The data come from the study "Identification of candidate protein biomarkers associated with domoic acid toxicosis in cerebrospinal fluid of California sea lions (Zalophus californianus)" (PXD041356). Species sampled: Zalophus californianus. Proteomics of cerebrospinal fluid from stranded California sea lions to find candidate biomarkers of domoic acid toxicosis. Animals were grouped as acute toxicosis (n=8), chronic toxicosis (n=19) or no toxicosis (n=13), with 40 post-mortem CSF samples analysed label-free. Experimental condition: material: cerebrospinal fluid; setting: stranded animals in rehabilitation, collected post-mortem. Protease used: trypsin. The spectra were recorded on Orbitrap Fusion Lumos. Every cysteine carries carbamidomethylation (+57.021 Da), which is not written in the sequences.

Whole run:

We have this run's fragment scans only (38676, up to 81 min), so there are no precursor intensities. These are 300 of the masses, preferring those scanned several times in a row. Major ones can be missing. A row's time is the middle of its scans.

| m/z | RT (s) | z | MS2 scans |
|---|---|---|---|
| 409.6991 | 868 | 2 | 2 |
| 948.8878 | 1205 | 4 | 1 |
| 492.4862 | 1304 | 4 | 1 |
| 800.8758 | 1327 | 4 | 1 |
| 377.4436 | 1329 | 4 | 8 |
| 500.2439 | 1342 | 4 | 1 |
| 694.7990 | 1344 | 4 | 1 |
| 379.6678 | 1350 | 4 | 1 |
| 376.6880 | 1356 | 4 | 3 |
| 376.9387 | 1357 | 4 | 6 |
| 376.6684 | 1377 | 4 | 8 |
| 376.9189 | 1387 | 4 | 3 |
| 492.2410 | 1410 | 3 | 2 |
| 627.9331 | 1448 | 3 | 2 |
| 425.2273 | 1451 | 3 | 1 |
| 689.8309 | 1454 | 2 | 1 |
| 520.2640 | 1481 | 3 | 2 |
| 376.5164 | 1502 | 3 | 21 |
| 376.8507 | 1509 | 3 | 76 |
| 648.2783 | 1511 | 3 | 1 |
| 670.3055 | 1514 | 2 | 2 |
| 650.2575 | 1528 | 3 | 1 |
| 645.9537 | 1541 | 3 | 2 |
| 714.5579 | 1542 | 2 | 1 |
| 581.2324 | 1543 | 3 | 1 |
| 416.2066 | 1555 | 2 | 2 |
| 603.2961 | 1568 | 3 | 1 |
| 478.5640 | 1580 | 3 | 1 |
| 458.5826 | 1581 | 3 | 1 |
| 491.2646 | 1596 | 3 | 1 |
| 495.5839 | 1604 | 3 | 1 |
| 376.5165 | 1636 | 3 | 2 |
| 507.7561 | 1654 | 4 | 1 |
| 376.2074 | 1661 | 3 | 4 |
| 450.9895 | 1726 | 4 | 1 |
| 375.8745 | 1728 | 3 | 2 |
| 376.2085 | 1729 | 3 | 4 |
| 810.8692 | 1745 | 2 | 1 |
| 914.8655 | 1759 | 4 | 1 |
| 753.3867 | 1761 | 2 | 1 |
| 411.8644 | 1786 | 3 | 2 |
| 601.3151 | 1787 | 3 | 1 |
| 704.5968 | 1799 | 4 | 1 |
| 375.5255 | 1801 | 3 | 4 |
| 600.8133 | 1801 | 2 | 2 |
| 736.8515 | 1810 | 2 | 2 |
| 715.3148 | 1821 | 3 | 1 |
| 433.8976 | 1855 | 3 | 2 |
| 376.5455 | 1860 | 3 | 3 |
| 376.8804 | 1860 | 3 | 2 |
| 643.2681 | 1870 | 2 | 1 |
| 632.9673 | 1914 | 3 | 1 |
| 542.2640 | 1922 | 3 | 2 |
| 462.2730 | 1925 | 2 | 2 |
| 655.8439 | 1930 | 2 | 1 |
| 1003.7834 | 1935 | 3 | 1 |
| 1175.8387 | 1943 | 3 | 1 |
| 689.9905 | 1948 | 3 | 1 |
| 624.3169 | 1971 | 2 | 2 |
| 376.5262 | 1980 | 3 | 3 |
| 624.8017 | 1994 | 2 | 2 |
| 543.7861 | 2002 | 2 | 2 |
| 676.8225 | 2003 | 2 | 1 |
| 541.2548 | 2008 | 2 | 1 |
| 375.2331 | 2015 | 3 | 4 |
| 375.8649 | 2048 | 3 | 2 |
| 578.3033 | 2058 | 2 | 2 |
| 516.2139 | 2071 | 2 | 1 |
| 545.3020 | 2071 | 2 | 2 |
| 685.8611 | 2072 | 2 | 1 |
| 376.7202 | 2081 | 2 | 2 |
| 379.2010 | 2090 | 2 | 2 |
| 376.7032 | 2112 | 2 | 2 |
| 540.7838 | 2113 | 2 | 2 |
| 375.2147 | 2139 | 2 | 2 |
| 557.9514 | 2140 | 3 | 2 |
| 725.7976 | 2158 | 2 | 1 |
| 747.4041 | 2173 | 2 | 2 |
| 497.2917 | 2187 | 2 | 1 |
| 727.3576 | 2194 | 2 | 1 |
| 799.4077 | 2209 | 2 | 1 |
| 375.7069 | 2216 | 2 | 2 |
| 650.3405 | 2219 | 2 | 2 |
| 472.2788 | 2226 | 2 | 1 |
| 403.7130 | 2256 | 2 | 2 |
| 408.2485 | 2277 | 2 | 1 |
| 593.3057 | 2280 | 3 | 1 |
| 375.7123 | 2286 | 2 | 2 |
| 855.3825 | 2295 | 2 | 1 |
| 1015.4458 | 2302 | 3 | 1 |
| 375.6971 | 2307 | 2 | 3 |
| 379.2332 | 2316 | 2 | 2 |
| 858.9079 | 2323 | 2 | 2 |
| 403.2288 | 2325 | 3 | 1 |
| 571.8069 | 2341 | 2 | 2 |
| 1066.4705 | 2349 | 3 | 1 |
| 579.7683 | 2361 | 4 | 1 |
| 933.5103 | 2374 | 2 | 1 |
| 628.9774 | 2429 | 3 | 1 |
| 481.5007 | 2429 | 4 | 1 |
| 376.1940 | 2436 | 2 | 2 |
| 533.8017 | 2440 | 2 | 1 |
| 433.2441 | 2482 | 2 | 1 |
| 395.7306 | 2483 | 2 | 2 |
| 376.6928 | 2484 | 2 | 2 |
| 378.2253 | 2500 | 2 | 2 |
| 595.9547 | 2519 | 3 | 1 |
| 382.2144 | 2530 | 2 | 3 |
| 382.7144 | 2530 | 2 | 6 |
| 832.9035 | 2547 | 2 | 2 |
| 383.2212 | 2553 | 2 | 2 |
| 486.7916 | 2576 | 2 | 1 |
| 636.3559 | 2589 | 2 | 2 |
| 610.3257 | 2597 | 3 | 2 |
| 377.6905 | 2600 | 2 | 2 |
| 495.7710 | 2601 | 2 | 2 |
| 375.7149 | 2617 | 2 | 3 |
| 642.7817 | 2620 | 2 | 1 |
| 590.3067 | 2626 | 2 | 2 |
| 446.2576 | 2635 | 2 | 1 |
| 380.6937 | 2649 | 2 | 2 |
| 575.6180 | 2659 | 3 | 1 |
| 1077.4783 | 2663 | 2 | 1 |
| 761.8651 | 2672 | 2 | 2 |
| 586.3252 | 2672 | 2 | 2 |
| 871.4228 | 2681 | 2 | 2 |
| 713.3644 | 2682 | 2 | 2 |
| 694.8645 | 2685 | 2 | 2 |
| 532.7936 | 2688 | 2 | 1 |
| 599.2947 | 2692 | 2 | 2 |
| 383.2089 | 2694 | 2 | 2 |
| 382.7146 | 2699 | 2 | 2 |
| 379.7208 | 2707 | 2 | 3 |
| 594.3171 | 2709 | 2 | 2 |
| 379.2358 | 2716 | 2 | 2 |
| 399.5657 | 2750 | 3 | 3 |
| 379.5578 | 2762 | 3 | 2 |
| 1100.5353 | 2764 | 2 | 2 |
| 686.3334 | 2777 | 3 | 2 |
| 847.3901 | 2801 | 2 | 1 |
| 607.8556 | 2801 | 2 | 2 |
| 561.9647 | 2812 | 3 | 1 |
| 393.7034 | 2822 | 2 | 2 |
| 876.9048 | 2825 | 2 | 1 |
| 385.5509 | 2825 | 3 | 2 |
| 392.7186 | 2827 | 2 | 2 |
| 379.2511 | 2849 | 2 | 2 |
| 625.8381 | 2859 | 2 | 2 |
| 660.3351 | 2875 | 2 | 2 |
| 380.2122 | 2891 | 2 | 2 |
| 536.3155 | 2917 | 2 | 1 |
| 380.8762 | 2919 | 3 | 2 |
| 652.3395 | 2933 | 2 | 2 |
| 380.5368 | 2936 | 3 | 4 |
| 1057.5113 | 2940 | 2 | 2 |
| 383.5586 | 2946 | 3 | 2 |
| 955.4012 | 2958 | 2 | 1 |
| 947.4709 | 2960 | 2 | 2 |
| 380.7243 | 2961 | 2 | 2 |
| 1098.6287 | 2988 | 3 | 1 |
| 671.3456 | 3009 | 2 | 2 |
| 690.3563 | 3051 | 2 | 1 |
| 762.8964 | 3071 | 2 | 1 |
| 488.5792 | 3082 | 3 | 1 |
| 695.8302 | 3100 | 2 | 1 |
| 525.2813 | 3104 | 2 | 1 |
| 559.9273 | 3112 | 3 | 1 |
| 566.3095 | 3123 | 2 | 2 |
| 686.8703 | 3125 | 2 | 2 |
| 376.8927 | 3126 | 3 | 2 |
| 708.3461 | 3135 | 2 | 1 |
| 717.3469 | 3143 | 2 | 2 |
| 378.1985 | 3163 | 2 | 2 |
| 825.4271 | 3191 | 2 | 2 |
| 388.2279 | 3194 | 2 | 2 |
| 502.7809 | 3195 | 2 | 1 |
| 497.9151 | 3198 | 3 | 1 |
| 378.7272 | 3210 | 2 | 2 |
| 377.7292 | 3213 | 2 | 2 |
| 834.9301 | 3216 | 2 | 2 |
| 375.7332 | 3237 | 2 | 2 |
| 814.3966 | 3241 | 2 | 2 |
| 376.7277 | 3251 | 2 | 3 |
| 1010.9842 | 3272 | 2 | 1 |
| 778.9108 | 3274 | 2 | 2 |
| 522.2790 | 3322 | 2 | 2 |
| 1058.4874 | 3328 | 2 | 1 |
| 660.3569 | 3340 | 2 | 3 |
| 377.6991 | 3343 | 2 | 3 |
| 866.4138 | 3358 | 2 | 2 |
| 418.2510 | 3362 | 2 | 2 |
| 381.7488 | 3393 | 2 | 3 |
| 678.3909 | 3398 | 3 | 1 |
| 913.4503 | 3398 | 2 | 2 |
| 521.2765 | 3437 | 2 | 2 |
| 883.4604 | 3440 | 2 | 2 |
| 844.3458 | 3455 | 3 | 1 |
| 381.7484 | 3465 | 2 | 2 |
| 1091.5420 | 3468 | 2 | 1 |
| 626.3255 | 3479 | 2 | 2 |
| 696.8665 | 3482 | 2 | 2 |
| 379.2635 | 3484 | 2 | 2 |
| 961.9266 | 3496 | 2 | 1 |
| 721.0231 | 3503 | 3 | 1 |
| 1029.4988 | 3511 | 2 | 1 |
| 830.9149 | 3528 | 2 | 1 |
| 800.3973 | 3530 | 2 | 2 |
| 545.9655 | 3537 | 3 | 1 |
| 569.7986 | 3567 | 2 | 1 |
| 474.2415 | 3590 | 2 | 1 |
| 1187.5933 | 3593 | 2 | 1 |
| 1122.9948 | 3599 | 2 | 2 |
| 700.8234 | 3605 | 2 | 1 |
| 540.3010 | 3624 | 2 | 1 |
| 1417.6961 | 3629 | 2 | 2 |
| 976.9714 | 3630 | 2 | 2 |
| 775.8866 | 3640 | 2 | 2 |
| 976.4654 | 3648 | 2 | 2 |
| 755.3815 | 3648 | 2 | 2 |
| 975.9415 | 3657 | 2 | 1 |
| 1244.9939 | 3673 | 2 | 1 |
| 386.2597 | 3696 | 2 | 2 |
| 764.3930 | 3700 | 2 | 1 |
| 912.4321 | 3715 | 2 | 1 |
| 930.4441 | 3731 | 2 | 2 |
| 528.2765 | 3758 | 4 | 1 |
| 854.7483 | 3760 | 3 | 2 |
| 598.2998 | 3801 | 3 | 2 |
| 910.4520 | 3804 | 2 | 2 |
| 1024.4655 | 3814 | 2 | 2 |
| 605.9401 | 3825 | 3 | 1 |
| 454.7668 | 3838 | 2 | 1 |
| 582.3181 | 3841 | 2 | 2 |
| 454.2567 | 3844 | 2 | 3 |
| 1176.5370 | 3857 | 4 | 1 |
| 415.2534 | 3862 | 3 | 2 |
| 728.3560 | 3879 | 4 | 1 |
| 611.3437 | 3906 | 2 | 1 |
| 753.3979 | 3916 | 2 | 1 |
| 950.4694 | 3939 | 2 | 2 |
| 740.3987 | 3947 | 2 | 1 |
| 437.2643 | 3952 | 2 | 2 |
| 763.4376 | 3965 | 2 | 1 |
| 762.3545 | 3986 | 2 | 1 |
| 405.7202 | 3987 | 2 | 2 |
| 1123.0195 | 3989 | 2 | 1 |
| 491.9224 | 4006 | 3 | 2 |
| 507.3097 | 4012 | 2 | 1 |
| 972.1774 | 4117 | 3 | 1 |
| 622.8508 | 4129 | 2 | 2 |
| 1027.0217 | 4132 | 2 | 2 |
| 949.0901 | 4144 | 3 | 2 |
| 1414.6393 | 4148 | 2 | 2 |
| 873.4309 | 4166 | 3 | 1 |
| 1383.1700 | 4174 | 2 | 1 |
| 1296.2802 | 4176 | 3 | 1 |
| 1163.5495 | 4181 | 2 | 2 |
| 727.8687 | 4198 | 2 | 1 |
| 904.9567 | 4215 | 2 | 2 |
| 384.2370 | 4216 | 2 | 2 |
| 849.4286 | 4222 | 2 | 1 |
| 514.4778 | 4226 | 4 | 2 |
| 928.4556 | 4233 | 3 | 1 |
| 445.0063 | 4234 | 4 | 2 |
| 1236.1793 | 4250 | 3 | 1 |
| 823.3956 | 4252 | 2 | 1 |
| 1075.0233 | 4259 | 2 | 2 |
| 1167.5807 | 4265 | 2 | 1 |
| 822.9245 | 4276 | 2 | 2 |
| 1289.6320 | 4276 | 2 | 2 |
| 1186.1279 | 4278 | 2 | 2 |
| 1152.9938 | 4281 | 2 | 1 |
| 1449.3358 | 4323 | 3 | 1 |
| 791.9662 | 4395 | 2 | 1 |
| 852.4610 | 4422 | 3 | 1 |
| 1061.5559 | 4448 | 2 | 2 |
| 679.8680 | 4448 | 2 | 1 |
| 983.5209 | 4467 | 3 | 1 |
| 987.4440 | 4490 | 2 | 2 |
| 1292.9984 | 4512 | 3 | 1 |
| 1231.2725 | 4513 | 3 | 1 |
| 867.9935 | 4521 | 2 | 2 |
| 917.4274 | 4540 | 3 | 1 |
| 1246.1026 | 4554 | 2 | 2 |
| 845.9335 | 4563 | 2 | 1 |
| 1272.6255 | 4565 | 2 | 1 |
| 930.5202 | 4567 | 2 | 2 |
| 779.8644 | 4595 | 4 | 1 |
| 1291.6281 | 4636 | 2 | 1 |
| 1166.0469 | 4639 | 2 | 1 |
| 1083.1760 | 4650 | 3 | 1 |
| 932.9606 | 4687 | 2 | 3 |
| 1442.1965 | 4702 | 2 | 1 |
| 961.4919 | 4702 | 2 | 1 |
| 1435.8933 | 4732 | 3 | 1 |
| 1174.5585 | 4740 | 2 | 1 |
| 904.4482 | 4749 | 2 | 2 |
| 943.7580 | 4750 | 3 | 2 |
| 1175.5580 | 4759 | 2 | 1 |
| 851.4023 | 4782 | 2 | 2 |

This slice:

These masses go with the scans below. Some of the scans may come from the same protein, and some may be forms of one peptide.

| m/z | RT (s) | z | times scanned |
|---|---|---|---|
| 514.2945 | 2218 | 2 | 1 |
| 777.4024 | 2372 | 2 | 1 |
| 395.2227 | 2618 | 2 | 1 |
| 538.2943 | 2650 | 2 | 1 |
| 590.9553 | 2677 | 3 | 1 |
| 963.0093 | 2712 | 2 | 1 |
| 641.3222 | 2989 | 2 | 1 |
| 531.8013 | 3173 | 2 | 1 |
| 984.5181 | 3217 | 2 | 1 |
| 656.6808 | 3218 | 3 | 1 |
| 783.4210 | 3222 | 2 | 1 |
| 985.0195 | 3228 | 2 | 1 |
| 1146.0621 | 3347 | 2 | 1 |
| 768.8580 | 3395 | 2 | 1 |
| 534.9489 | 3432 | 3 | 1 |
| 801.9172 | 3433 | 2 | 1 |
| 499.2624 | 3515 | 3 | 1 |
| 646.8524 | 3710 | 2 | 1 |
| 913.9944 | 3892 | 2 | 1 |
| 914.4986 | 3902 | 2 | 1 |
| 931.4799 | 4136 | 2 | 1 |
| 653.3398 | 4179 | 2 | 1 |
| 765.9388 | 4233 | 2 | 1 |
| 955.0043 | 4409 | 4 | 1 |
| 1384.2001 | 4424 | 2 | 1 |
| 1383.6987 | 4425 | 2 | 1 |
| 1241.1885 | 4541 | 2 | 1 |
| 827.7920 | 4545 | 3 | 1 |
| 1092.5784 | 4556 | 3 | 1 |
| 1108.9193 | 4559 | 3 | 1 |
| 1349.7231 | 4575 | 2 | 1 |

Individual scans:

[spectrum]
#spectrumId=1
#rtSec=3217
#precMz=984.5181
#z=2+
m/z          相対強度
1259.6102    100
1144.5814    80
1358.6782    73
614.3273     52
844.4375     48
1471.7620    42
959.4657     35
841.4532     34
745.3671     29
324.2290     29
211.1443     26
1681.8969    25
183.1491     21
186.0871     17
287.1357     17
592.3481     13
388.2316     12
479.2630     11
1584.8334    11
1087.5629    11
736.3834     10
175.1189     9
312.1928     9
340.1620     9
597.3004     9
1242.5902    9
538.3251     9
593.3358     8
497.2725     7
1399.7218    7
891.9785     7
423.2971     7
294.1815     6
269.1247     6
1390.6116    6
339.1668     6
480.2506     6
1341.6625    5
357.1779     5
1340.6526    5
Putative peptide: ANTPILVDGKDVMPEVNR
Confidence: secure, 99%
From: Glucose-6-phosphate isomerase (GPI, A0A6J2F081)
What each peak is:
ion	m/z
y11+	1259.6102
y10+	1144.5814
y12+	1358.6782
y5+	614.3273
y7+	844.4375
y13+	1471.7620
y8+	959.4657
y15++	841.4532
y6+	745.3671
int(PIL)	324.2290
int(PI)	211.1443
y15+	1681.8969
int(PI-CO)	183.1491
b2+	186.0871
b3+	287.1357
b6-H2O+	592.3481
y3+	388.2316
b5-H2O+	479.2630
y14+	1584.8334
y9+	1087.5629
y13++	736.3834
y1+	175.1189
int(TPI)	312.1928
y5-NH3+	597.3004
y11-NH3+	1242.5902
int(PILVD)	538.3251
b6-NH3+	593.3358
b5+	497.2725
y16++	891.9785
int(PILV)	423.2971
int(TPI-H2O)	294.1815
b3-H2O+	269.1247
b5-NH3+	480.2506
y12-NH3+	1341.6625

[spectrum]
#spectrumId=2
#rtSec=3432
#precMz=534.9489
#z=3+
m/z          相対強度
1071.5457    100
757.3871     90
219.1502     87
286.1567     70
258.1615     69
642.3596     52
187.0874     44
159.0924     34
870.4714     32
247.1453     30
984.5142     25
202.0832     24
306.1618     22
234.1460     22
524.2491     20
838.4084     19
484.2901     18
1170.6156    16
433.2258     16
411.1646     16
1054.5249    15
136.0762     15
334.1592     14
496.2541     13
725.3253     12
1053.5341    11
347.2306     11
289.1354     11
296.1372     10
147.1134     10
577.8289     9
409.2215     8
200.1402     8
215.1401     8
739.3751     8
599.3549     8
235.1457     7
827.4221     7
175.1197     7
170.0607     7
Putative peptide: VWFVSNIDGTHISK
Confidence: secure, 99%
From: Glucose-6-phosphate isomerase (GPI, A0A6J2F081)
What each peak is:
ion	m/z
y10+	1071.5457
y7+	757.3871
int(FV-CO)	219.1502
b2+	286.1567
a2+	258.1615
y6+	642.3596
imm. W	159.0924
y8+	870.4714
int(FV)	247.1453
y9+	984.5142
int(SN)	202.0832
int(WF-CO)	306.1618
y2+	234.1460
y4+	484.2901
y11+	1170.6156
b3+	433.2258
int(DGTH)	411.1646
y10-NH3+	1054.5249
int(WF)	334.1592
y10-H2O+	1053.5341
y3+	347.2306
int(GTH)	296.1372
y1+	147.1134
int(GTHI)	409.2215
y7-H2O+	739.3751

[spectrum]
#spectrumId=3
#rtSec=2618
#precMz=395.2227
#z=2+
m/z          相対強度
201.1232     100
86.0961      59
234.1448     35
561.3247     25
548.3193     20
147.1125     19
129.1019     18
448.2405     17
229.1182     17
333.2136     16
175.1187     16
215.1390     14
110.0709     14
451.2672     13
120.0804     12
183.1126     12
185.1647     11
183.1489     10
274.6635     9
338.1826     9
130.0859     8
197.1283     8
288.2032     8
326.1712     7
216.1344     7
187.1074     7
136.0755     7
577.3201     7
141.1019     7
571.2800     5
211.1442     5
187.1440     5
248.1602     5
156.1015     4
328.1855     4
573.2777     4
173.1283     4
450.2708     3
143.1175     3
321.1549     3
Putative peptide: DLLDVSK
Confidence: secure, 99%
From: Kinesin-like protein (KIF5C, A0A6J2CKN6)
What each peak is:
ion	m/z
a2+	201.1232
imm. L/I	86.0961
y2+	234.1448
y5+	561.3247
y1+	147.1125
y1-H2O+	129.1019
y4+	448.2405
b2+	229.1182
y3+	333.2136
y1-NH3+	130.0859
y2-H2O+	216.1344
int(VS)	187.1074
int(LDV)	328.1855

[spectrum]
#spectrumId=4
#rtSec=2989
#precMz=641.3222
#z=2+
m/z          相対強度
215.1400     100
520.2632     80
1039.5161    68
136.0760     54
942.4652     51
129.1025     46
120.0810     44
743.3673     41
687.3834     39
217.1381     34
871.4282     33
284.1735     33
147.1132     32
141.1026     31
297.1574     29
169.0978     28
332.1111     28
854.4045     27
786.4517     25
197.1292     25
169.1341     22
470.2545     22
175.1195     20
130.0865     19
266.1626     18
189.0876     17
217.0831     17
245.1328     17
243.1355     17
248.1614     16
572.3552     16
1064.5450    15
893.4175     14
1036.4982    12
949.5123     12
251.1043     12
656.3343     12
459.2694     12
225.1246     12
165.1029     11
Putative peptide: ELPAQSWWHK
Confidence: secure, 99%
From: 4F2 cell-surface antigen heavy chain (SLC3A2, A0A6J2BXZ8)
What each peak is:
ion	m/z
a2+	215.1400
y8++	520.2632
y8+	1039.5161
y7+	942.4652
y1-H2O+	129.1025
y5+	743.3673
y6+	871.4282
y2+	284.1735
y1+	147.1132
int(PA-CO)	141.1026
int(PAQ)	297.1574
int(PA)	169.0978
y6-NH3+	854.4045
y3+	470.2545
y1-NH3+	130.0865
y2-H2O+	266.1626
b2+	243.1355
y4+	656.3343
b2-H2O+	225.1246

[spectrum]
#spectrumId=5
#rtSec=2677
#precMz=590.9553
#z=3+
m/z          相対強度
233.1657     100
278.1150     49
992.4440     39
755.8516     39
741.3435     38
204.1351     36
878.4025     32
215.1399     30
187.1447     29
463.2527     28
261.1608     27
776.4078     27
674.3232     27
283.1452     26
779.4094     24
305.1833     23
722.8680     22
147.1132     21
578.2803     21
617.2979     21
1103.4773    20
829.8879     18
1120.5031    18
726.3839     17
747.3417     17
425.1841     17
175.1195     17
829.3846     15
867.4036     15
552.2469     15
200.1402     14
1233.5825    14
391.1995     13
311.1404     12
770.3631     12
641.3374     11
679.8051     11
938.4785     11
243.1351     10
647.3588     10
Putative peptide: IFYNLQNHYDGTTGK
Confidence: secure, 99%
From: Adiponectin (ADIPOQ, A0A6J2CL47)
What each peak is:
ion	m/z
a2+	233.1657
int(YN)	278.1150
y9+	992.4440
y13++	755.8516
y7+	741.3435
y2+	204.1351
y8+	878.4025
y5+	463.2527
b2+	261.1608
y12++	674.3232
int(FY-CO)	283.1452
b6+	779.4094
y3+	305.1833
y1+	147.1132
y6+	578.2803
y11++	617.2979
y10-NH3+	1103.4773
y14++ iso1	829.8879
y10+	1120.5031
y13-NH3++	747.3417
int(FYN)	425.1841
y14++	829.3846
y10-NH3++	552.2469
y11+	1233.5825
int(YNL)	391.1995
int(FY)	311.1404

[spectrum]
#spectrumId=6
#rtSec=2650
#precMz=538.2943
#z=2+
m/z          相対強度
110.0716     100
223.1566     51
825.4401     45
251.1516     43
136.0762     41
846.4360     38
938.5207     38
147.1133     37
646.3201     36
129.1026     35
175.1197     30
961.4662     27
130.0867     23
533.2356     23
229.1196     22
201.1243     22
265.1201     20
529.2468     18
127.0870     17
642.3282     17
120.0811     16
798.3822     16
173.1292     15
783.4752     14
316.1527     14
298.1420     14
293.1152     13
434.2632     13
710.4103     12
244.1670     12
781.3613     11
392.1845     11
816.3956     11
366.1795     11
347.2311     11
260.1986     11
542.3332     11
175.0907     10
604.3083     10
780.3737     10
Putative peptide: HLDYLSSLK
Confidence: secure, 99%
From: 4F2 cell-surface antigen heavy chain (SLC3A2, A0A6J2BXZ8)
What each peak is:
ion	m/z
imm. H	110.0716
a2+	223.1566
y7+	825.4401
b2+	251.1516
imm. Y	136.0762
y8+	938.5207
y1+	147.1133
y1-H2O+	129.1026
y1-NH3+	130.0867
int(LD)	229.1196
int(LS)	201.1243
b4+	529.2468
b5+	642.3282
b7-H2O+	798.3822
int(LS-CO)	173.1292
y4+	434.2632
y6+	710.4103
int(LDY)	392.1845
b7+	816.3956
b3+	366.1795
y3+	347.2311
y2+	260.1986

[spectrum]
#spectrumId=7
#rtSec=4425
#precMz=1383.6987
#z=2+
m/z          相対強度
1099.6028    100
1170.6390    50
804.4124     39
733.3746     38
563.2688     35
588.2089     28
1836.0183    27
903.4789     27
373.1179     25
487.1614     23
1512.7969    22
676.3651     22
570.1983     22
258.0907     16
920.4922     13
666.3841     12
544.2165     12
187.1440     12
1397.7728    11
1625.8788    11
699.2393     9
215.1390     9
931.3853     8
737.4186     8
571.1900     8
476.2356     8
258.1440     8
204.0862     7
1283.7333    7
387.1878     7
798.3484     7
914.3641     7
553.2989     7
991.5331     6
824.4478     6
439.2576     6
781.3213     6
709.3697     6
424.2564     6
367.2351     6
Putative peptide: TLEPCDNTPIIDNIAPVVAGISAEEK
Confidence: secure, 99%
From: Kinesin-like protein (KIF5C, A0A6J2CKN6)
What each peak is:
ion	m/z
y11+	1099.6028
y12+	1170.6390
y8+	804.4124
y7+	733.3746
y5+	563.2688
int(PCDNT)	588.2089
y18+	1836.0183
y9+	903.4789
int(PCD)	373.1179
int(PCDN)	487.1614
y15+	1512.7969
int(PC)	258.0907
int(PIIDNI)	666.3841
a2+	187.1440
y14+	1397.7728
y16+	1625.8788
b2+	215.1390
b8+	931.3853
y4+	476.2356
y2-H2O+	258.1440
y13+	1283.7333
y3-H2O+	387.1878
b8-NH3+	914.3641
int(PIIDN)	553.2989
int(PIID)	439.2576
int(PVVAG)	424.2564
int(APVV)	367.2351

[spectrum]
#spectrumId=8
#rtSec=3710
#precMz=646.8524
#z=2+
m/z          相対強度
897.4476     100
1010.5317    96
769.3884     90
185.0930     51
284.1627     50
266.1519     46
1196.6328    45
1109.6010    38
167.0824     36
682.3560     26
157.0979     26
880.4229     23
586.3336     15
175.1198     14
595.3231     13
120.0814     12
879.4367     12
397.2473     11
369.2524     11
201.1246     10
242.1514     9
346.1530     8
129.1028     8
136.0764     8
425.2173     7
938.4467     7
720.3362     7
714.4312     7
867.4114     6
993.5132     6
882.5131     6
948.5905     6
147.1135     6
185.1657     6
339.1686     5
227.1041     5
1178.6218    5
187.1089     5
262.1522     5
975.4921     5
Putative peptide: no reliable match

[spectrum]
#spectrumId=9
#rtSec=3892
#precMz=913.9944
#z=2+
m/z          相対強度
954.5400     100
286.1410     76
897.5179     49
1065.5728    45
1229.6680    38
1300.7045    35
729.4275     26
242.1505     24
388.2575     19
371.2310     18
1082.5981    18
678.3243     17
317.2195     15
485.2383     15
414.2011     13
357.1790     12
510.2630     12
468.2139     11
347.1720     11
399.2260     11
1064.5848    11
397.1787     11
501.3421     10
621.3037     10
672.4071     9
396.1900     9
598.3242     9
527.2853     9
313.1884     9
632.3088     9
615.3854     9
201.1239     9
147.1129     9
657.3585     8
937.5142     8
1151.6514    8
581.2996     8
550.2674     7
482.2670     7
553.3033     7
Putative peptide: IGDLQAFQGPAGGNLAGLK
Confidence: secure, 99%
From: 4F2 cell-surface antigen heavy chain (SLC3A2, A0A6J2BXZ8)
What each peak is:
ion	m/z
y11+	954.5400
b3+	286.1410
y10+	897.5179
y12-NH3+	1065.5728
y13+	1229.6680
y14+	1300.7045
y8+	729.4275
int(LQ)	242.1505
y4+	388.2575
y4-NH3+	371.2310
y12+	1082.5981
y3+	317.2195
int(GDLQ)	414.2011
int(DLQ)	357.1790
b5-NH3+	510.2630
int(QAF)	347.1720
b4+	399.2260
y5+	501.3421
y7+	672.4071
b6+	598.3242
b5+	527.2853
int(LQA)	313.1884
y6+	615.3854
y1+	147.1129
y11-NH3+	937.5142
b6-NH3+	581.2996

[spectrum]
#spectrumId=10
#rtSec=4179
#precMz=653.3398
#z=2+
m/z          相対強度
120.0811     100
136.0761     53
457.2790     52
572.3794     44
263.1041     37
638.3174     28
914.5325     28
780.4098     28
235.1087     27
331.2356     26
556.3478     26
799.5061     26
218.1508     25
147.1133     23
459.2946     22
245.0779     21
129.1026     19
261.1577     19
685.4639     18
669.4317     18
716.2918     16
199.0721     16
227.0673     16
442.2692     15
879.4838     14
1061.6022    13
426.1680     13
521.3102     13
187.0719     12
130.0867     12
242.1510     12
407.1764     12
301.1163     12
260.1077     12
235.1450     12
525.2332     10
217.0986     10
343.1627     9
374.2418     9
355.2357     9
Putative peptide: EDFDNLLQLAK
Confidence: secure, 99%
From: 4F2 cell-surface antigen heavy chain (SLC3A2, A0A6J2BXZ8)
What each peak is:
ion	m/z
imm. F	120.0811
y5+	572.3794
y8+	914.5325
y3+	331.2356
y7+	799.5061
y2+	218.1508
y1+	147.1133
y4+	459.2946
b2+	245.0779
y1-H2O+	129.1026
y6+	685.4639
b6-H2O+	716.2918
b2-H2O+	227.0673
y4-NH3+	442.2692
y9+	1061.6022
y1-NH3+	130.0867
int(LQ)	242.1510
int(DNL)	343.1627
int(LLQ)	355.2357
Likely also present: FDYVMQFLNK/2 at m/z 652.82, with y2+ 261.1577, b2+ 263.1041, y3+ 374.2418, b3+ 426.1680, y4+ 521.3102, b4+ 525.2332, y6+ 780.4098, y7+ 879.4838

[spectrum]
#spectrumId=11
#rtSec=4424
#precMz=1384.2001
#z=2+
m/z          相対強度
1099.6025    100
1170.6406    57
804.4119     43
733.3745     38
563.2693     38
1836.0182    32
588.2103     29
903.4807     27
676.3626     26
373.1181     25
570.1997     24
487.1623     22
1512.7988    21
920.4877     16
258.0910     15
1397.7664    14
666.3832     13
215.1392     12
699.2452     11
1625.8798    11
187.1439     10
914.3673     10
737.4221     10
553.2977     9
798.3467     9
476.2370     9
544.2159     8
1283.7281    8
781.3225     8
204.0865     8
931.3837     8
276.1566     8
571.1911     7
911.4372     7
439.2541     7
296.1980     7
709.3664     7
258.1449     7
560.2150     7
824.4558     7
Putative peptide: TLEPCDNTPIIDNIAPVVAGISAEEK at M+1
Confidence: secure, 98%
From: Kinesin-like protein (KIF5C, A0A6J2CKN6)
What each peak is:
ion	m/z
y11+	1099.6025
y12+	1170.6406
y8+	804.4119
y7+	733.3745
y5+	563.2693
y18+	1836.0182
int(PCDNT)	588.2103
y9+	903.4807
int(PCD)	373.1181
int(PCDN)	487.1623
y15+	1512.7988
int(PC)	258.0910
y14+	1397.7664
int(PIIDNI)	666.3832
b2+	215.1392
y16+	1625.8798
a2+	187.1439
b8-NH3+	914.3673
int(PIIDN)	553.2977
y4+	476.2370
y13+	1283.7281
b8+	931.3837
y2+	276.1566
int(PIID)	439.2541
int(PVV)	296.1980
y2-H2O+	258.1449

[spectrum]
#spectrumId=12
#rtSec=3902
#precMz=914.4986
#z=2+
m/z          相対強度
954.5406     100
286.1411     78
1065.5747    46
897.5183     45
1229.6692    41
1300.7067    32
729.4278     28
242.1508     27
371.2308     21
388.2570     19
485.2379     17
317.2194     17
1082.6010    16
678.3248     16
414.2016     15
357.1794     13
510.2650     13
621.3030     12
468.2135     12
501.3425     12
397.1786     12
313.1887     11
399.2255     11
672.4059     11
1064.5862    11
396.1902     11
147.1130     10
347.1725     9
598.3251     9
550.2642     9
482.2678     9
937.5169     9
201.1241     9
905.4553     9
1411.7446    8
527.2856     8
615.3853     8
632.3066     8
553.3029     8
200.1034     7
Putative peptide: IGDLQAFQGPAGGNLAGLK at M+1
Confidence: secure, 99%
From: 4F2 cell-surface antigen heavy chain (SLC3A2, A0A6J2BXZ8)
What each peak is:
ion	m/z
y11+	954.5406
b3+	286.1411
y12-NH3+	1065.5747
y10+	897.5183
y13+	1229.6692
y14+	1300.7067
y8+	729.4278
int(LQ)	242.1508
y4-NH3+	371.2308
y4+	388.2570
y3+	317.2194
y12+	1082.6010
int(GDLQ)	414.2016
int(DLQ)	357.1794
y5+	501.3425
int(LQA)	313.1887
b4+	399.2255
y7+	672.4059
y1+	147.1130
int(QAF)	347.1725
b6+	598.3251
y11-NH3+	937.5169
y15-NH3+	1411.7446
b5+	527.2856
y6+	615.3853
int(QA)	200.1034

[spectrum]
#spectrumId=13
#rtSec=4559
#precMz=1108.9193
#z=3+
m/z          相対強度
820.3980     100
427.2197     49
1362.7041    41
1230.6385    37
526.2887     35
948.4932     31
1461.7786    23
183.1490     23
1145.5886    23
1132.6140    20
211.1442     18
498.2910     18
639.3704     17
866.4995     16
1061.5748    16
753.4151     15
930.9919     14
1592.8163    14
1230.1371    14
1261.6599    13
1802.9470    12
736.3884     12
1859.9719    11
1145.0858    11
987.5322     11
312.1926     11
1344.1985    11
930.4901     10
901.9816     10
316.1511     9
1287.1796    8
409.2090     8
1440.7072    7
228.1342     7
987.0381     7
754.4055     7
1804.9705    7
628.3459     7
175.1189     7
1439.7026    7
Putative peptide: PITDVINIGIGGSDLGPLMVTEALKPYSSGGPR
Confidence: probable, 90%
From: Glucose-6-phosphate isomerase (GPI, A0A6J2F081)
What each peak is:
ion	m/z
y8+	820.3980
b4+	427.2197
y13+	1362.7041
y25++ iso1	1230.6385
b5+	526.2887
y9+	948.4932
y14+	1461.7786
a2+	183.1490
y23++ iso1	1145.5886
y11+	1132.6140
b2+	211.1442
a5+	498.2910
b6+	639.3704
b8+	866.4995
y10+	1061.5748
b7+	753.4151
y18++ iso1	930.9919
y15+	1592.8163
y25++	1230.1371
y12+	1261.6599
y17+	1802.9470
b7-NH3+	736.3884
y18+	1859.9719
y23++	1145.0858
y19++ iso1	987.5322
b3+	312.1926
y18++	930.4901
y17++	901.9816
int(TDV)	316.1511
b4-H2O+	409.2090
int(IN)	228.1342
y19++	987.0381
y1+	175.1189

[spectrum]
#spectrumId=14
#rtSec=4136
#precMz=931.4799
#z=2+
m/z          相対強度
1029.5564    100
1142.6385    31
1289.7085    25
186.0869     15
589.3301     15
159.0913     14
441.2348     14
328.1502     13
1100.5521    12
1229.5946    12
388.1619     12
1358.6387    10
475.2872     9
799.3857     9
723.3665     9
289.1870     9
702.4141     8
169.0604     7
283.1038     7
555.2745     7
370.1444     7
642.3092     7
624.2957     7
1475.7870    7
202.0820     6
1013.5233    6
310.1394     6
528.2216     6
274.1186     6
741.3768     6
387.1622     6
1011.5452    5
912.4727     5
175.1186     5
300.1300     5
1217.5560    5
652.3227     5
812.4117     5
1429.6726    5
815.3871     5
Putative peptide: GQNSWFLPTEINSVAAK
Confidence: secure, 99%
From: 4F2 cell-surface antigen heavy chain (SLC3A2, A0A6J2BXZ8)
What each peak is:
ion	m/z
y10+	1029.5564
y11+	1142.6385
y12+	1289.7085
b2+	186.0869
y6+	589.3301
imm. W	159.0913
int(LPTE)	441.2348
int(PTE)	328.1502
int(NSW)	388.1619
y5+	475.2872
y3+	289.1870
y7+	702.4141
b2-NH3+	169.0604
b3-NH3+	283.1038
int(PTEIN)	555.2745
int(PTEINS)	642.3092
y13+	1475.7870
int(NS)	202.0820
int(PTE-H2O)	310.1394
int(SW)	274.1186
b4+	387.1622
y10-H2O+	1011.5452
b3+	300.1300
b7-H2O+	815.3871

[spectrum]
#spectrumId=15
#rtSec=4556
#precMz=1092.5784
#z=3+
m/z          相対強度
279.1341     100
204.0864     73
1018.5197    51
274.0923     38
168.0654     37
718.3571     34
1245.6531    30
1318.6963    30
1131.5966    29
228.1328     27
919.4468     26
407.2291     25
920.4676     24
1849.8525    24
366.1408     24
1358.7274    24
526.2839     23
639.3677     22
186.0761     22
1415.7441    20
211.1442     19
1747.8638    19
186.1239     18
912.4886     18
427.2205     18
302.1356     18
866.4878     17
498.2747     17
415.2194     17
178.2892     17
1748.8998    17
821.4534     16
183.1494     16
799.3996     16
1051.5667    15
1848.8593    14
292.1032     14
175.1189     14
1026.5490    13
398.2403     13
Putative peptide: GYSGKPITDVINIGIGGSDLGPLMVTEALKPY
Confidence: probable, 90%
From: Glucose-6-phosphate isomerase (GPI, A0A6J2F081)
What each peak is:
ion	m/z
y2+	279.1341
b10+	1018.5197
b12+	1245.6531
y12+	1318.6963
b11+	1131.5966
int(IN)	228.1328
b9+	919.4468
y3+	407.2291
b13+	1358.7274
y9++	526.2839
int(PITDVI)	639.3677
b14+	1415.7441
int(PI)	211.1442
y17+	1747.8638
int(GK)	186.1239
int(PITD)	427.2205
int(TEA)	302.1356
int(TEAL)	415.2194
y7+	821.4534
int(PI-CO)	183.1494
y9+	1051.5667
int(INIG)	398.2403

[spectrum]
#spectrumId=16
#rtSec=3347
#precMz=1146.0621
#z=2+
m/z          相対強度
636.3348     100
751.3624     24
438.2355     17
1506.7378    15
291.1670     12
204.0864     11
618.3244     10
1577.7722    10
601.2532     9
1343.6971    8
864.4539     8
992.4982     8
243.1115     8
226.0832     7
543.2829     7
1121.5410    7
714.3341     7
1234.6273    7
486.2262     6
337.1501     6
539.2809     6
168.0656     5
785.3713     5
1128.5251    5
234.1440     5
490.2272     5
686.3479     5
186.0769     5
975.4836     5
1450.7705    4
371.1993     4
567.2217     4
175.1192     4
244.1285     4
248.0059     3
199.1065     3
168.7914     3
Putative peptide: NQKDDLAGTNLEQIDPTFGSK
Confidence: secure, 99%
From: 4F2 cell-surface antigen heavy chain (SLC3A2, A0A6J2BXZ8)
What each peak is:
ion	m/z
y6+	636.3348
y7+	751.3624
y4+	438.2355
y14+	1506.7378
y3+	291.1670
y6-H2O+	618.3244
y15+	1577.7722
b5+	601.2532
y8+	864.4539
y9+	992.4982
b2+	243.1115
b2-NH3+	226.0832
y10+	1121.5410
b6+	714.3341
y11+	1234.6273
b4+	486.2262
y5+	539.2809
b7+	785.3713
y2+	234.1440
int(PTFGS)	490.2272
a6+	686.3479
y9-NH3+	975.4836
b3+	371.1993
int(KD)	244.1285
int(PT)	199.1065

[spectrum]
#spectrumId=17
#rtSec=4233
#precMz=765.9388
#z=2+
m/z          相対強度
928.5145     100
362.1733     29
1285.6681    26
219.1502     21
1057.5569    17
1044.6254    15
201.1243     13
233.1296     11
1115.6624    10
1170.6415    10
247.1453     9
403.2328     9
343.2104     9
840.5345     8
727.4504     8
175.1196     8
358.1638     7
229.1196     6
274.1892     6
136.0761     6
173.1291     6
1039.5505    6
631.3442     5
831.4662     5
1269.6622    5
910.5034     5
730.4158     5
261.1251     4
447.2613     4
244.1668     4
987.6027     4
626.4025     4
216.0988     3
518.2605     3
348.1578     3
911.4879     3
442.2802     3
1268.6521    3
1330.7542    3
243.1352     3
Putative peptide: SLSQAGFLTALVPAR
Confidence: secure, 99%
From: 4F2 cell-surface antigen heavy chain (SLC3A2, A0A6J2BXZ8)
What each peak is:
ion	m/z
y10+	1044.6254
b2+	201.1243
y11+	1115.6624
y3+	343.2104
y8+	840.5345
y7+	727.4504
y1+	175.1196
a2+	173.1291
y9+	987.6027
y6+	626.4025
y4+	442.2802
y13+	1330.7542

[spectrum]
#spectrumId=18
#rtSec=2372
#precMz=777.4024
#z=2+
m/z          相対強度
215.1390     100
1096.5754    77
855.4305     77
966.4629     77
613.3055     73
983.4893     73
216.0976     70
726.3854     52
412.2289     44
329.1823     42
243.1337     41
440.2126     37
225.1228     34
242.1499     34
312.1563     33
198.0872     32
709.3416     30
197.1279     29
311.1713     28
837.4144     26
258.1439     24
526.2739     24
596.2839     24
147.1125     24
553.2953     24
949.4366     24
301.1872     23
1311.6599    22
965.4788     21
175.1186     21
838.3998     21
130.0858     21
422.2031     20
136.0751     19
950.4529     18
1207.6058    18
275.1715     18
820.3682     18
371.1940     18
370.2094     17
Putative peptide: ELSQLQELSNHQK
Confidence: secure, 99%
From: Kinesin-like protein (KIF5C, A0A6J2CKN6)
What each peak is:
ion	m/z
a2+	215.1390
y9+	1096.5754
y7+	855.4305
y8-NH3+	966.4629
y5+	613.3055
y8+	983.4893
int(SQ)	216.0976
y6+	726.3854
y3+	412.2289
int(LSQ)	329.1823
b2+	243.1337
b4-H2O+	440.2126
b2-H2O+	225.1228
int(QL)	242.1499
b3-H2O+	312.1563
int(SQ-H2O)	198.0872
int(LSQ-H2O)	311.1713
y7-H2O+	837.4144
y2-NH3+	258.1439
y4+	526.2739
y5-NH3+	596.2839
y1+	147.1125
b5-H2O+	553.2953
y11+	1311.6599
y8-H2O+	965.4788
y7-NH3+	838.3998
y1-NH3+	130.0858
y10-NH3+	1207.6058
y2+	275.1715
int(LQE)	371.1940
int(QLQ)	370.2094

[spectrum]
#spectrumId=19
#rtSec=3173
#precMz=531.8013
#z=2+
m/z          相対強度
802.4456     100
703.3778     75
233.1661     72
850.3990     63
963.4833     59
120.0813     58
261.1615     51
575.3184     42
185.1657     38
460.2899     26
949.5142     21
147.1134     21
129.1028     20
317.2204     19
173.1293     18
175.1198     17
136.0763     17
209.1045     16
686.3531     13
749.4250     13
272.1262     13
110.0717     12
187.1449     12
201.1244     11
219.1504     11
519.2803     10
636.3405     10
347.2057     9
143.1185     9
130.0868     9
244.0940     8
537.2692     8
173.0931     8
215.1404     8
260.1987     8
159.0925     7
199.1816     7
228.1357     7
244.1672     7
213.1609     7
Putative peptide: LFVQDLTAR
Confidence: favoured, 65%
From: Kinesin-like protein (KIF5C, A0A6J2CKN6), if the peptide is right
What each peak is:
ion	m/z
y7+	802.4456
y6+	703.3778
a2+	233.1661
imm. F	120.0813
b2+	261.1615
y5+	575.3184
y4+	460.2899
y8+	949.5142
y1+	175.1198
y6-NH3+	686.3531
int(LT-CO)	187.1449
y3+	347.2057
int(QD)	244.0940
int(TA)	173.0931
int(LT)	215.1404
int(VQ)	228.1357

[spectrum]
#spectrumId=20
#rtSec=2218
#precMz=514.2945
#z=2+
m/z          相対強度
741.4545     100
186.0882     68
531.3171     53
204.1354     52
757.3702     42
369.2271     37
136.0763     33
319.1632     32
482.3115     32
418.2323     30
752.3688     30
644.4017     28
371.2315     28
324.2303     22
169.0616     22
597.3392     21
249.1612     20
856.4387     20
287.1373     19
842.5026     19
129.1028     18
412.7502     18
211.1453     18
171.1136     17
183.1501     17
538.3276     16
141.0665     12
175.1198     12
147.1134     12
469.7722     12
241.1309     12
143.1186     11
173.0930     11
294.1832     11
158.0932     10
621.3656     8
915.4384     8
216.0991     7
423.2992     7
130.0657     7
Relative to scan 1, this peptide measures about 940.45 Da lighter. The peaks in common include scan 1's b2+ and b3+. Shifted by that mass: scan 1's y9+ to 147.1134 (y1+ here), y10+ to 204.1354 (y2+ here), y11+ to 319.1632 (y3+ here), y12+ to 418.2323 (y4+ here), y13+ to 531.3171 (y5+ here).
Putative peptide: ANTPILVDGK
Confidence: secure, 99%
From: Glucose-6-phosphate isomerase (GPI, A0A6J2F081)
What each peak is:
ion	m/z
y7+	741.4545
b2+	186.0882
y5+	531.3171
y2+	204.1354
y3+	319.1632
y4+	418.2323
y6+	644.4017
y7++	371.2315
int(PIL)	324.2303
b2-NH3+	169.0616
b3+	287.1373
y8+	842.5026
y1-H2O+	129.1028
y8-H2O++	412.7502
int(PI)	211.1453
int(PI-CO)	183.1501
int(PILVD)	538.3276
y1+	147.1134
y9-H2O++	469.7722
a2+	158.0932
int(NT)	216.0991
int(PILV)	423.2992

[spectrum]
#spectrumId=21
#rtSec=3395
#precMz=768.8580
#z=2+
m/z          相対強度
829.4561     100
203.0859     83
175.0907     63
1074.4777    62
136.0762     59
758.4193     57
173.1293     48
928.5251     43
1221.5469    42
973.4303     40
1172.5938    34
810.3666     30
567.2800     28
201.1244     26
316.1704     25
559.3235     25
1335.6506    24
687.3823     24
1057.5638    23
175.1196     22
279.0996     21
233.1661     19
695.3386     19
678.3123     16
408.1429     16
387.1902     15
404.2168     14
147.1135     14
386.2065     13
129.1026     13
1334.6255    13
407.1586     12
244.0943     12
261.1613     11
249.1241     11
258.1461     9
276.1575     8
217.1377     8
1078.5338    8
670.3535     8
Putative peptide: AMLFTYDQYQEK
Confidence: secure, 99%
From: Adiponectin (ADIPOQ, A0A6J2CL47)
What each peak is:
ion	m/z
b2+	203.0859
a2+	175.0907
y8+	1074.4777
imm. Y	136.0762
y9+	1221.5469
y7+	973.4303
y6+	810.3666
y4+	567.2800
b3+	316.1704
int(YD)	279.0996
int(LF-CO)	233.1661
y5+	695.3386
y5-NH3+	678.3123
y3-NH3+	387.1902
y3+	404.2168
y1+	147.1135
y3-H2O+	386.2065
y1-H2O+	129.1026
y10+	1334.6255
int(YDQ)	407.1586
int(DQ)	244.0943
int(LF)	261.1613
int(FT)	249.1241
y2-H2O+	258.1461
y2+	276.1575
Likely also present: SLYDEVAAQGEVVR/2 at m/z 768.39, with y1+ 175.1196, b2+ 201.1244, y5+ 559.3235, y6+ 687.3823, y7+ 758.4193, y8+ 829.4561, y9+ 928.5251, y10+ 1057.5638, y11+ 1172.5938

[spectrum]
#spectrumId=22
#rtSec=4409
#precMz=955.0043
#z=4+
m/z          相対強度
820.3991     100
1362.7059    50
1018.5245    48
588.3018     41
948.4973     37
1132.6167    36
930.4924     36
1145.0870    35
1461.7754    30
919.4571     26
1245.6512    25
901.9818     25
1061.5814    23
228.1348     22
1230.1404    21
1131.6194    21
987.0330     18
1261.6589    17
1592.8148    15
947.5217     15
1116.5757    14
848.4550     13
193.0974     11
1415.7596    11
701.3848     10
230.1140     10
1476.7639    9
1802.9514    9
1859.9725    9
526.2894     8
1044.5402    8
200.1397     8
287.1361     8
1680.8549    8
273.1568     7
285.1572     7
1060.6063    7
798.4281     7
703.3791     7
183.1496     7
Relative to scan 13, this peptide measures about 492.25 Da heavier. The peaks in common include scan 13's y15+, y17+, y17++, y18+, y18++, y19++, y23++ and y25++. Moved by the same mass: that scan's b4+ to 919.4571 (b9+ here), b5+ to 1018.5245 (b10+ here), b6+ to 1131.6194 (b11+ here), b7+ to 1245.6512 (b12+ here).
Putative peptide: GYSGKPITDVINIGIGGSDLGPLMVTEALKPYSSGGPR
Confidence: secure, 99%
From: Glucose-6-phosphate isomerase (GPI, A0A6J2F081)
What each peak is:
ion	m/z
y8+	820.3991
y13+	1362.7059
b10+	1018.5245
y9+	948.4973
y11+	1132.6167
y18++	930.4924
y23++	1145.0870
y14+	1461.7754
b9+	919.4571
b12+	1245.6512
y17++	901.9818
y10+	1061.5814
int(IN)	228.1348
y25++	1230.1404
b11+	1131.6194
y19++	987.0330
y12+	1261.6589
y15+	1592.8148
y22++	1116.5757
a2+	193.0974
b14+	1415.7596
y17+	1802.9514
y18+	1859.9725
int(PITDV)	526.2894
y20++	1044.5402
int(IN-CO)	200.1397
b6-NH3++	287.1361
int(SGK)	273.1568
int(NIG)	285.1572
b7+	703.3791
Likely also present: TQGFTEDAIVFLPQTDK/2 at m/z 955.48, with b2+ 230.1140, y5+ 588.3018, y6+ 701.3848, y7+ 848.4550, y8+ 947.5217, y9+ 1060.6063, y13+ 1476.7639, y15+ 1680.8549

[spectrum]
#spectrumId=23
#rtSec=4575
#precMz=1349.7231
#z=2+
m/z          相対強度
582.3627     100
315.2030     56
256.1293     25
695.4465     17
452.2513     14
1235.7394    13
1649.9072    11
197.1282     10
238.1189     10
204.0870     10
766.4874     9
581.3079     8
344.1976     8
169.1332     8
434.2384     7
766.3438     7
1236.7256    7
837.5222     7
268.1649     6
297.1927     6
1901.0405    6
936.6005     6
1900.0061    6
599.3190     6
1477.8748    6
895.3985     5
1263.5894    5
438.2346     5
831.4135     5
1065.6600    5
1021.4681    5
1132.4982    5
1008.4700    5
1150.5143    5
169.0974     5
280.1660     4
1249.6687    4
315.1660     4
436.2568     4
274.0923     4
Putative peptide: SLPGTPVFSYGDEIGLEVAALPGLPAK
Confidence: probable, 90%
From: 4F2 cell-surface antigen heavy chain (SLC3A2, A0A6J2BXZ8)
What each peak is:
ion	m/z
y6+	582.3627
y3+	315.2030
int(PGT)	256.1293
y7+	695.4465
int(PGTPV)	452.2513
y13+	1235.7394
y17+	1649.9072
int(PV)	197.1282
int(PGT-H2O)	238.1189
y8+	766.4874
int(PVF)	344.1976
int(PV-CO)	169.1332
y9+	837.5222
int(LPG)	268.1649
y3-H2O+	297.1927
y10+	936.6005
y19+	1900.0061
int(PGTPVF)	599.3190
y15+	1477.8748
b5-H2O+	438.2346
int(PA)	169.0974
b3-H2O+	280.1660
y25++	1249.6687
int(PGLPA)	436.2568

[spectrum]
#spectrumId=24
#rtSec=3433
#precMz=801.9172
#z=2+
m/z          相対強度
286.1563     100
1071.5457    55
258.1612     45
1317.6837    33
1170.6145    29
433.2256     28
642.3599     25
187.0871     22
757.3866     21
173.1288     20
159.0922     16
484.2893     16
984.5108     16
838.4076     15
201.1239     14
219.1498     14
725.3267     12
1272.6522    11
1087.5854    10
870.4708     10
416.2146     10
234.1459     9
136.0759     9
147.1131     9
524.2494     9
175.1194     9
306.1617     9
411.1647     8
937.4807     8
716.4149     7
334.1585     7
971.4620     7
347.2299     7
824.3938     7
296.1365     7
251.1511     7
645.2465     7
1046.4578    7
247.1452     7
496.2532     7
Same neutral mass as scan 2, at another charge and at about the same time. Recurring here: that scan's y3+, y4+, y6+, y7+, y8+, y9+, y10+ and y11+.
Putative peptide: VWFVSNIDGTHISK
Confidence: secure, 99%
From: Glucose-6-phosphate isomerase (GPI, A0A6J2F081)
What each peak is:
ion	m/z
b2+	286.1563
y10+	1071.5457
a2+	258.1612
y12+	1317.6837
y11+	1170.6145
b3+	433.2256
y6+	642.3599
y7+	757.3866
int(IS-CO)	173.1288
imm. W	159.0922
y4+	484.2893
y9+	984.5108
int(IS)	201.1239
int(FV-CO)	219.1498
y8+	870.4708
y2+	234.1459
y1+	147.1131
int(WF-CO)	306.1617
int(DGTH)	411.1647
int(WF)	334.1585
y3+	347.2299
int(GTH)	296.1365
int(HI)	251.1511
int(FV)	247.1452

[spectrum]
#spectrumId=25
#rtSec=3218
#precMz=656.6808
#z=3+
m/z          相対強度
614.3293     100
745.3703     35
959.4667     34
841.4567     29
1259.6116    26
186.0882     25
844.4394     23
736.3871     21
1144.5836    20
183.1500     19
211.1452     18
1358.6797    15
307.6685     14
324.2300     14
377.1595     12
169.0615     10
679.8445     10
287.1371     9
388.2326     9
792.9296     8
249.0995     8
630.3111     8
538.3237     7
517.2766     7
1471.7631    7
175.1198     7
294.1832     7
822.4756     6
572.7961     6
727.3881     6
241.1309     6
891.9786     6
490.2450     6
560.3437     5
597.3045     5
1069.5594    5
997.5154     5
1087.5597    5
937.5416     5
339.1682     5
Same neutral mass as scan 1, at another charge and at about the same time. Shared peaks include that scan's y9+, y10+, y11+, y12+, y13+, y13++, y15++ and y16++.
Putative peptide: ANTPILVDGKDVMPEVNR
Confidence: secure, 99%
From: Glucose-6-phosphate isomerase (GPI, A0A6J2F081)
What each peak is:
ion	m/z
y5+	614.3293
y6+	745.3703
y8+	959.4667
y15++	841.4567
y11+	1259.6116
b2+	186.0882
y7+	844.4394
y13++	736.3871
y10+	1144.5836
int(PI-CO)	183.1500
int(PI)	211.1452
y12+	1358.6797
y5++	307.6685
int(PIL)	324.2300
b2-NH3+	169.0615
y12++	679.8445
b3+	287.1371
y3+	388.2326
y14++	792.9296
y11++	630.3111
int(PILVD)	538.3237
y4+	517.2766
y13+	1471.7631
y1+	175.1198
y10++	572.7961
y13-H2O++	727.3881
y16++	891.9786
y5-NH3+	597.3045
y9-H2O+	1069.5594
y9+	1087.5597

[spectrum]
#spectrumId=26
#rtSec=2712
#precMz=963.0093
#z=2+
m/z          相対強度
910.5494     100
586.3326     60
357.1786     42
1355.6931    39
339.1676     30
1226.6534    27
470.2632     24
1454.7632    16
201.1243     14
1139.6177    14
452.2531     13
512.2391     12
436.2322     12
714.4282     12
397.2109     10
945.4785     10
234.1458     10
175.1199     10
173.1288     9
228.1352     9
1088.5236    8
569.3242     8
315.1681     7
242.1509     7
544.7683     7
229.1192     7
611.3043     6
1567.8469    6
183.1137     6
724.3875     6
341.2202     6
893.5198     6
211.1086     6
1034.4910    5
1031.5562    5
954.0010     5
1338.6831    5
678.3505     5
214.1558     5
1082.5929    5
Putative peptide: SLNLNTNHGHILVDYSK
Confidence: probable, 90%
From: Glucose-6-phosphate isomerase (GPI, A0A6J2F081)
What each peak is:
ion	m/z
b2+	201.1243
y4+	512.2391
y3+	397.2109
y2+	234.1458
a2+	173.1288
b10+	1088.5236
b3+	315.1681
b10++	544.7683
y5+	611.3043
b2-H2O+	183.1137
y6+	724.3875
y9+	1031.5562
p-H2O++	954.0010

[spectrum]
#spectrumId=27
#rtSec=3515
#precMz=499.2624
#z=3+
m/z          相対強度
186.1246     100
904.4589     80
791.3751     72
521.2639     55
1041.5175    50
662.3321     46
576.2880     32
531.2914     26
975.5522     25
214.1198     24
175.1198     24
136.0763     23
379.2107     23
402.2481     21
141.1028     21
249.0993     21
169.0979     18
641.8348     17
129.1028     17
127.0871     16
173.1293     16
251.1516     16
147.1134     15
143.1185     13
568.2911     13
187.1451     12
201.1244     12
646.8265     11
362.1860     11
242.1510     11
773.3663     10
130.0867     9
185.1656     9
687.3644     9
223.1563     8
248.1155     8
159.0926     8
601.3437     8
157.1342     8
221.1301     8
Putative peptide: NVIQHLEMELNR
Confidence: secure, 99%
From: Kinesin-like protein (KIF5C, A0A6J2CKN6)
What each peak is:
ion	m/z
a2+	186.1246
y7+	904.4589
y6+	791.3751
y8++	521.2639
y8+	1041.5175
y5+	662.3321
y9-H2O++	576.2880
y4+	531.2914
b2+	214.1198
y1+	175.1198
int(IQH)	379.2107
y3+	402.2481
y10++	641.8348
int(HL)	251.1516
int(IQ)	242.1510
y6-H2O+	773.3663
int(HL-CO)	223.1563

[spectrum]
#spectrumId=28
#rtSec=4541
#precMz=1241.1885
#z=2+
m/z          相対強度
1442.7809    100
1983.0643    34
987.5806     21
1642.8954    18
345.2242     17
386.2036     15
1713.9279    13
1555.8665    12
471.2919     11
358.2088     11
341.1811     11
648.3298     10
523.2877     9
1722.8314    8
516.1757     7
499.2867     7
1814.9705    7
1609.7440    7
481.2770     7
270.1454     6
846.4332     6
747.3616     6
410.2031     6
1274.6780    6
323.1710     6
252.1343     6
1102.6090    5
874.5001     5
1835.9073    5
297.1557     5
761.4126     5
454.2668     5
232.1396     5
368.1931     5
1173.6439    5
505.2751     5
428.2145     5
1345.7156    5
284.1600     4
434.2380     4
Putative peptide: LGASGLPATASLPATADLLLSTDLGR
Confidence: secure, 99%
From: 4F2 cell-surface antigen heavy chain (SLC3A2, A0A6J2BXZ8)
What each peak is:
ion	m/z
y14+	1442.7809
y20+	1983.0643
y9+	987.5806
y16+	1642.8954
y3+	345.2242
b5+	386.2036
y17+	1713.9279
y15+	1555.8665
a6+	471.2919
a5+	358.2088
int(PATA)	341.1811
y6+	648.3298
b6+	499.2867
y18+	1814.9705
b6-H2O+	481.2770
int(PAT)	270.1454
y12+	1274.6780
int(PAT-H2O)	252.1343
y10+	1102.6090
y8+	874.5001
y7+	761.4126
y2+	232.1396
b5-H2O+	368.1931
y11+	1173.6439
int(PATAS)	428.2145
y13+	1345.7156

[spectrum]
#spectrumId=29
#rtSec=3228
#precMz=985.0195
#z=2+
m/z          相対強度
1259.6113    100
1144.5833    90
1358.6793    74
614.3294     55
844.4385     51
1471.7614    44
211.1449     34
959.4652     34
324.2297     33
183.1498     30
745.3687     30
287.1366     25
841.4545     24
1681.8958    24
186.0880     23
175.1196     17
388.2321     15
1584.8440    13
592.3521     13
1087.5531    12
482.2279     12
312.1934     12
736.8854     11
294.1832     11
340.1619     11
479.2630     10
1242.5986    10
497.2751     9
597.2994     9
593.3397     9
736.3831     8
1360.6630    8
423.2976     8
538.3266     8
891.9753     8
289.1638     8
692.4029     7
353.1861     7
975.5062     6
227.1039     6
Putative peptide: ANTPILVDGKDVMPEVNR at M+1
Confidence: secure, 99%
From: Glucose-6-phosphate isomerase (GPI, A0A6J2F081)
What each peak is:
ion	m/z
y11+	1259.6113
y10+	1144.5833
y12+	1358.6793
y5+	614.3294
y7+	844.4385
y13+	1471.7614
int(PI)	211.1449
y8+	959.4652
int(PIL)	324.2297
int(PI-CO)	183.1498
y6+	745.3687
b3+	287.1366
y15++	841.4545
y15+	1681.8958
b2+	186.0880
y1+	175.1196
y3+	388.2321
y14+	1584.8440
b6-H2O+	592.3521
y9+	1087.5531
int(TPI)	312.1934
y13++ iso1	736.8854
int(TPI-H2O)	294.1832
b5-H2O+	479.2630
b5+	497.2751
y5-NH3+	597.2994
y13++	736.3831
int(PILV)	423.2976
int(PILVD)	538.3266
y16++	891.9753
y2+	289.1638
b7-NH3+	692.4029
p-H2O++	975.5062
int(PE)	227.1039

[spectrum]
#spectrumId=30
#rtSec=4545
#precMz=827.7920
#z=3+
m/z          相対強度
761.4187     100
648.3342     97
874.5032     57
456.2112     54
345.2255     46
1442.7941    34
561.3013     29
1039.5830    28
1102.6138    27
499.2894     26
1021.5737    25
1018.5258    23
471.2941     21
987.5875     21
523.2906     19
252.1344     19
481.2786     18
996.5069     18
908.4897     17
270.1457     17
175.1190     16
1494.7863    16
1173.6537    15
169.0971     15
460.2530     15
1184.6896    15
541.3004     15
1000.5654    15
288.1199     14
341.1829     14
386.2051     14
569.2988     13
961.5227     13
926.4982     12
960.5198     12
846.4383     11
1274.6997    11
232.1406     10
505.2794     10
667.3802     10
Same neutral mass as scan 28, at another charge and at about the same time. Shared peaks include that scan's y6+, y7+, y8+, y9+, y10+, y11+, y12+ and y14+.
Putative peptide: LGASGLPATASLPATADLLLSTDLGR
Confidence: secure, 99%
From: 4F2 cell-surface antigen heavy chain (SLC3A2, A0A6J2BXZ8)
What each peak is:
ion	m/z
y7+	761.4187
y6+	648.3342
y8+	874.5032
int(PATAD)	456.2112
y3+	345.2255
y14+	1442.7941
y5+	561.3013
b12+	1039.5830
y10+	1102.6138
b6+	499.2894
b12-H2O+	1021.5737
a6+	471.2941
y9+	987.5875
int(PAT-H2O)	252.1344
b6-H2O+	481.2786
b11-H2O+	908.4897
int(PAT)	270.1457
y1+	175.1190
b17+	1494.7863
y11+	1173.6537
int(PA)	169.0971
y4+	460.2530
int(PATASL)	541.3004
int(TAD)	288.1199
int(PATA)	341.1829
b5+	386.2051
int(PATADL)	569.2988
b11+	926.4982
y12+	1274.6997
y2+	232.1406
b8+	667.3802

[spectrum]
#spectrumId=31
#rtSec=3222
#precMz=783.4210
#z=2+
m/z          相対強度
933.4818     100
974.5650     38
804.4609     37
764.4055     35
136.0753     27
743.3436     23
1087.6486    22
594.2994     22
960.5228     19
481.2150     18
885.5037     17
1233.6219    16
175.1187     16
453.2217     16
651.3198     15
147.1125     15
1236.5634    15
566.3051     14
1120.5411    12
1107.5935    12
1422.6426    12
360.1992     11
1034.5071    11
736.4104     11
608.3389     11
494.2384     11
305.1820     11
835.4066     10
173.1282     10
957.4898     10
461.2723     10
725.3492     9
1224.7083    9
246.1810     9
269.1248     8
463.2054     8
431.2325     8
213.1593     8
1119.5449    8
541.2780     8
Putative peptide: no peptide assigned

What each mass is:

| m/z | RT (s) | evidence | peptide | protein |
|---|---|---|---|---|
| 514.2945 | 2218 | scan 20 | ANTPILVDGK | GPI |
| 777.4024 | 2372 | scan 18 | ELSQLQELSNHQK | KIF5C |
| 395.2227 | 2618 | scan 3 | DLLDVSK | KIF5C |
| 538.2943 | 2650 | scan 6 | HLDYLSSLK | SLC3A2 |
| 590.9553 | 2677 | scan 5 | IFYNLQNHYDGTTGK | ADIPOQ |
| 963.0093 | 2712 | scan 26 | SLNLNTNHGHILVDYSK | GPI |
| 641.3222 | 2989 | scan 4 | ELPAQSWWHK | SLC3A2 |
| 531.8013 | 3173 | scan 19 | LFVQDLTAR (uncertain) | KIF5C, if the peptide is right |
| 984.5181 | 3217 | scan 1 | ANTPILVDGKDVMPEVNR | GPI |
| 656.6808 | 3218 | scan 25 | ANTPILVDGKDVMPEVNR | GPI |
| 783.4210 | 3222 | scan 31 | unknown | - |
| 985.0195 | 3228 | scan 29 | ANTPILVDGKDVMPEVNR at M+1 | GPI |
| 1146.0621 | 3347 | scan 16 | NQKDDLAGTNLEQIDPTFGSK | SLC3A2 |
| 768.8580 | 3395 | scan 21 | AMLFTYDQYQEK | ADIPOQ |
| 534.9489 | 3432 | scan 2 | VWFVSNIDGTHISK | GPI |
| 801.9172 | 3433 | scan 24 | VWFVSNIDGTHISK | GPI |
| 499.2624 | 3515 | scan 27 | NVIQHLEMELNR | KIF5C |
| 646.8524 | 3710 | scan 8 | unknown | - |
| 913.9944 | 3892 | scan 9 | IGDLQAFQGPAGGNLAGLK | SLC3A2 |
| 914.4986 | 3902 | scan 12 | IGDLQAFQGPAGGNLAGLK at M+1 | SLC3A2 |
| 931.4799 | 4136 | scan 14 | GQNSWFLPTEINSVAAK | SLC3A2 |
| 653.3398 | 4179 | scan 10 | EDFDNLLQLAK | SLC3A2 |
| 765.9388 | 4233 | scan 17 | SLSQAGFLTALVPAR | SLC3A2 |
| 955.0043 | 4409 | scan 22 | GYSGKPITDVINIGIGGSDLGPLMVTEALKPYSSGGPR | GPI |
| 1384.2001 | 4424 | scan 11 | TLEPCDNTPIIDNIAPVVAGISAEEK at M+1 | KIF5C |
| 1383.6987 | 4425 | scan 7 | TLEPCDNTPIIDNIAPVVAGISAEEK | KIF5C |
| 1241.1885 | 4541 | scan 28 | LGASGLPATASLPATADLLLSTDLGR | SLC3A2 |
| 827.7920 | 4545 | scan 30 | LGASGLPATASLPATADLLLSTDLGR | SLC3A2 |
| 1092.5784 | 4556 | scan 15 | GYSGKPITDVINIGIGGSDLGPLMVTEALKPY | GPI |
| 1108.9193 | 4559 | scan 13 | PITDVINIGIGGSDLGPLMVTEALKPYSSGGPR | GPI |
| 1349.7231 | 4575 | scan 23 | SLPGTPVFSYGDEIGLEVAALPGLPAK | SLC3A2 |

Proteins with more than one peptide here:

- Scans 1, 2, 13, 15, 20, 22, 24, 25, 26 and 29: 7 peptides of Glucose-6-phosphate isomerase (GPI, A0A6J2F081). These scans cover residues 41-57, 107-124 and 143-194 of its 558 residues.
- Scans 3, 7, 11, 18 and 27: 4 peptides of Kinesin-like protein (KIF5C, A0A6J2CKN6). These scans cover residues 145-151, 358-369, 389-414 and 532-544 of its 957 residues. Scan 19 may belong here too.
- Scans 4, 6, 9, 10, 12, 14, 16, 17, 23, 28 and 30: 9 peptides of 4F2 cell-surface antigen heavy chain (SLC3A2, A0A6J2BXZ8). These scans cover residues 114-123, 129-147, 149-157, 169-200, 216-232, 337-351, 362-388 and 481-506 of its 533 residues.
- Scans 5 and 21: 2 peptides of Adiponectin (ADIPOQ, A0A6J2CL47). These scans cover residues 135-149 and 181-192 of its 244 residues.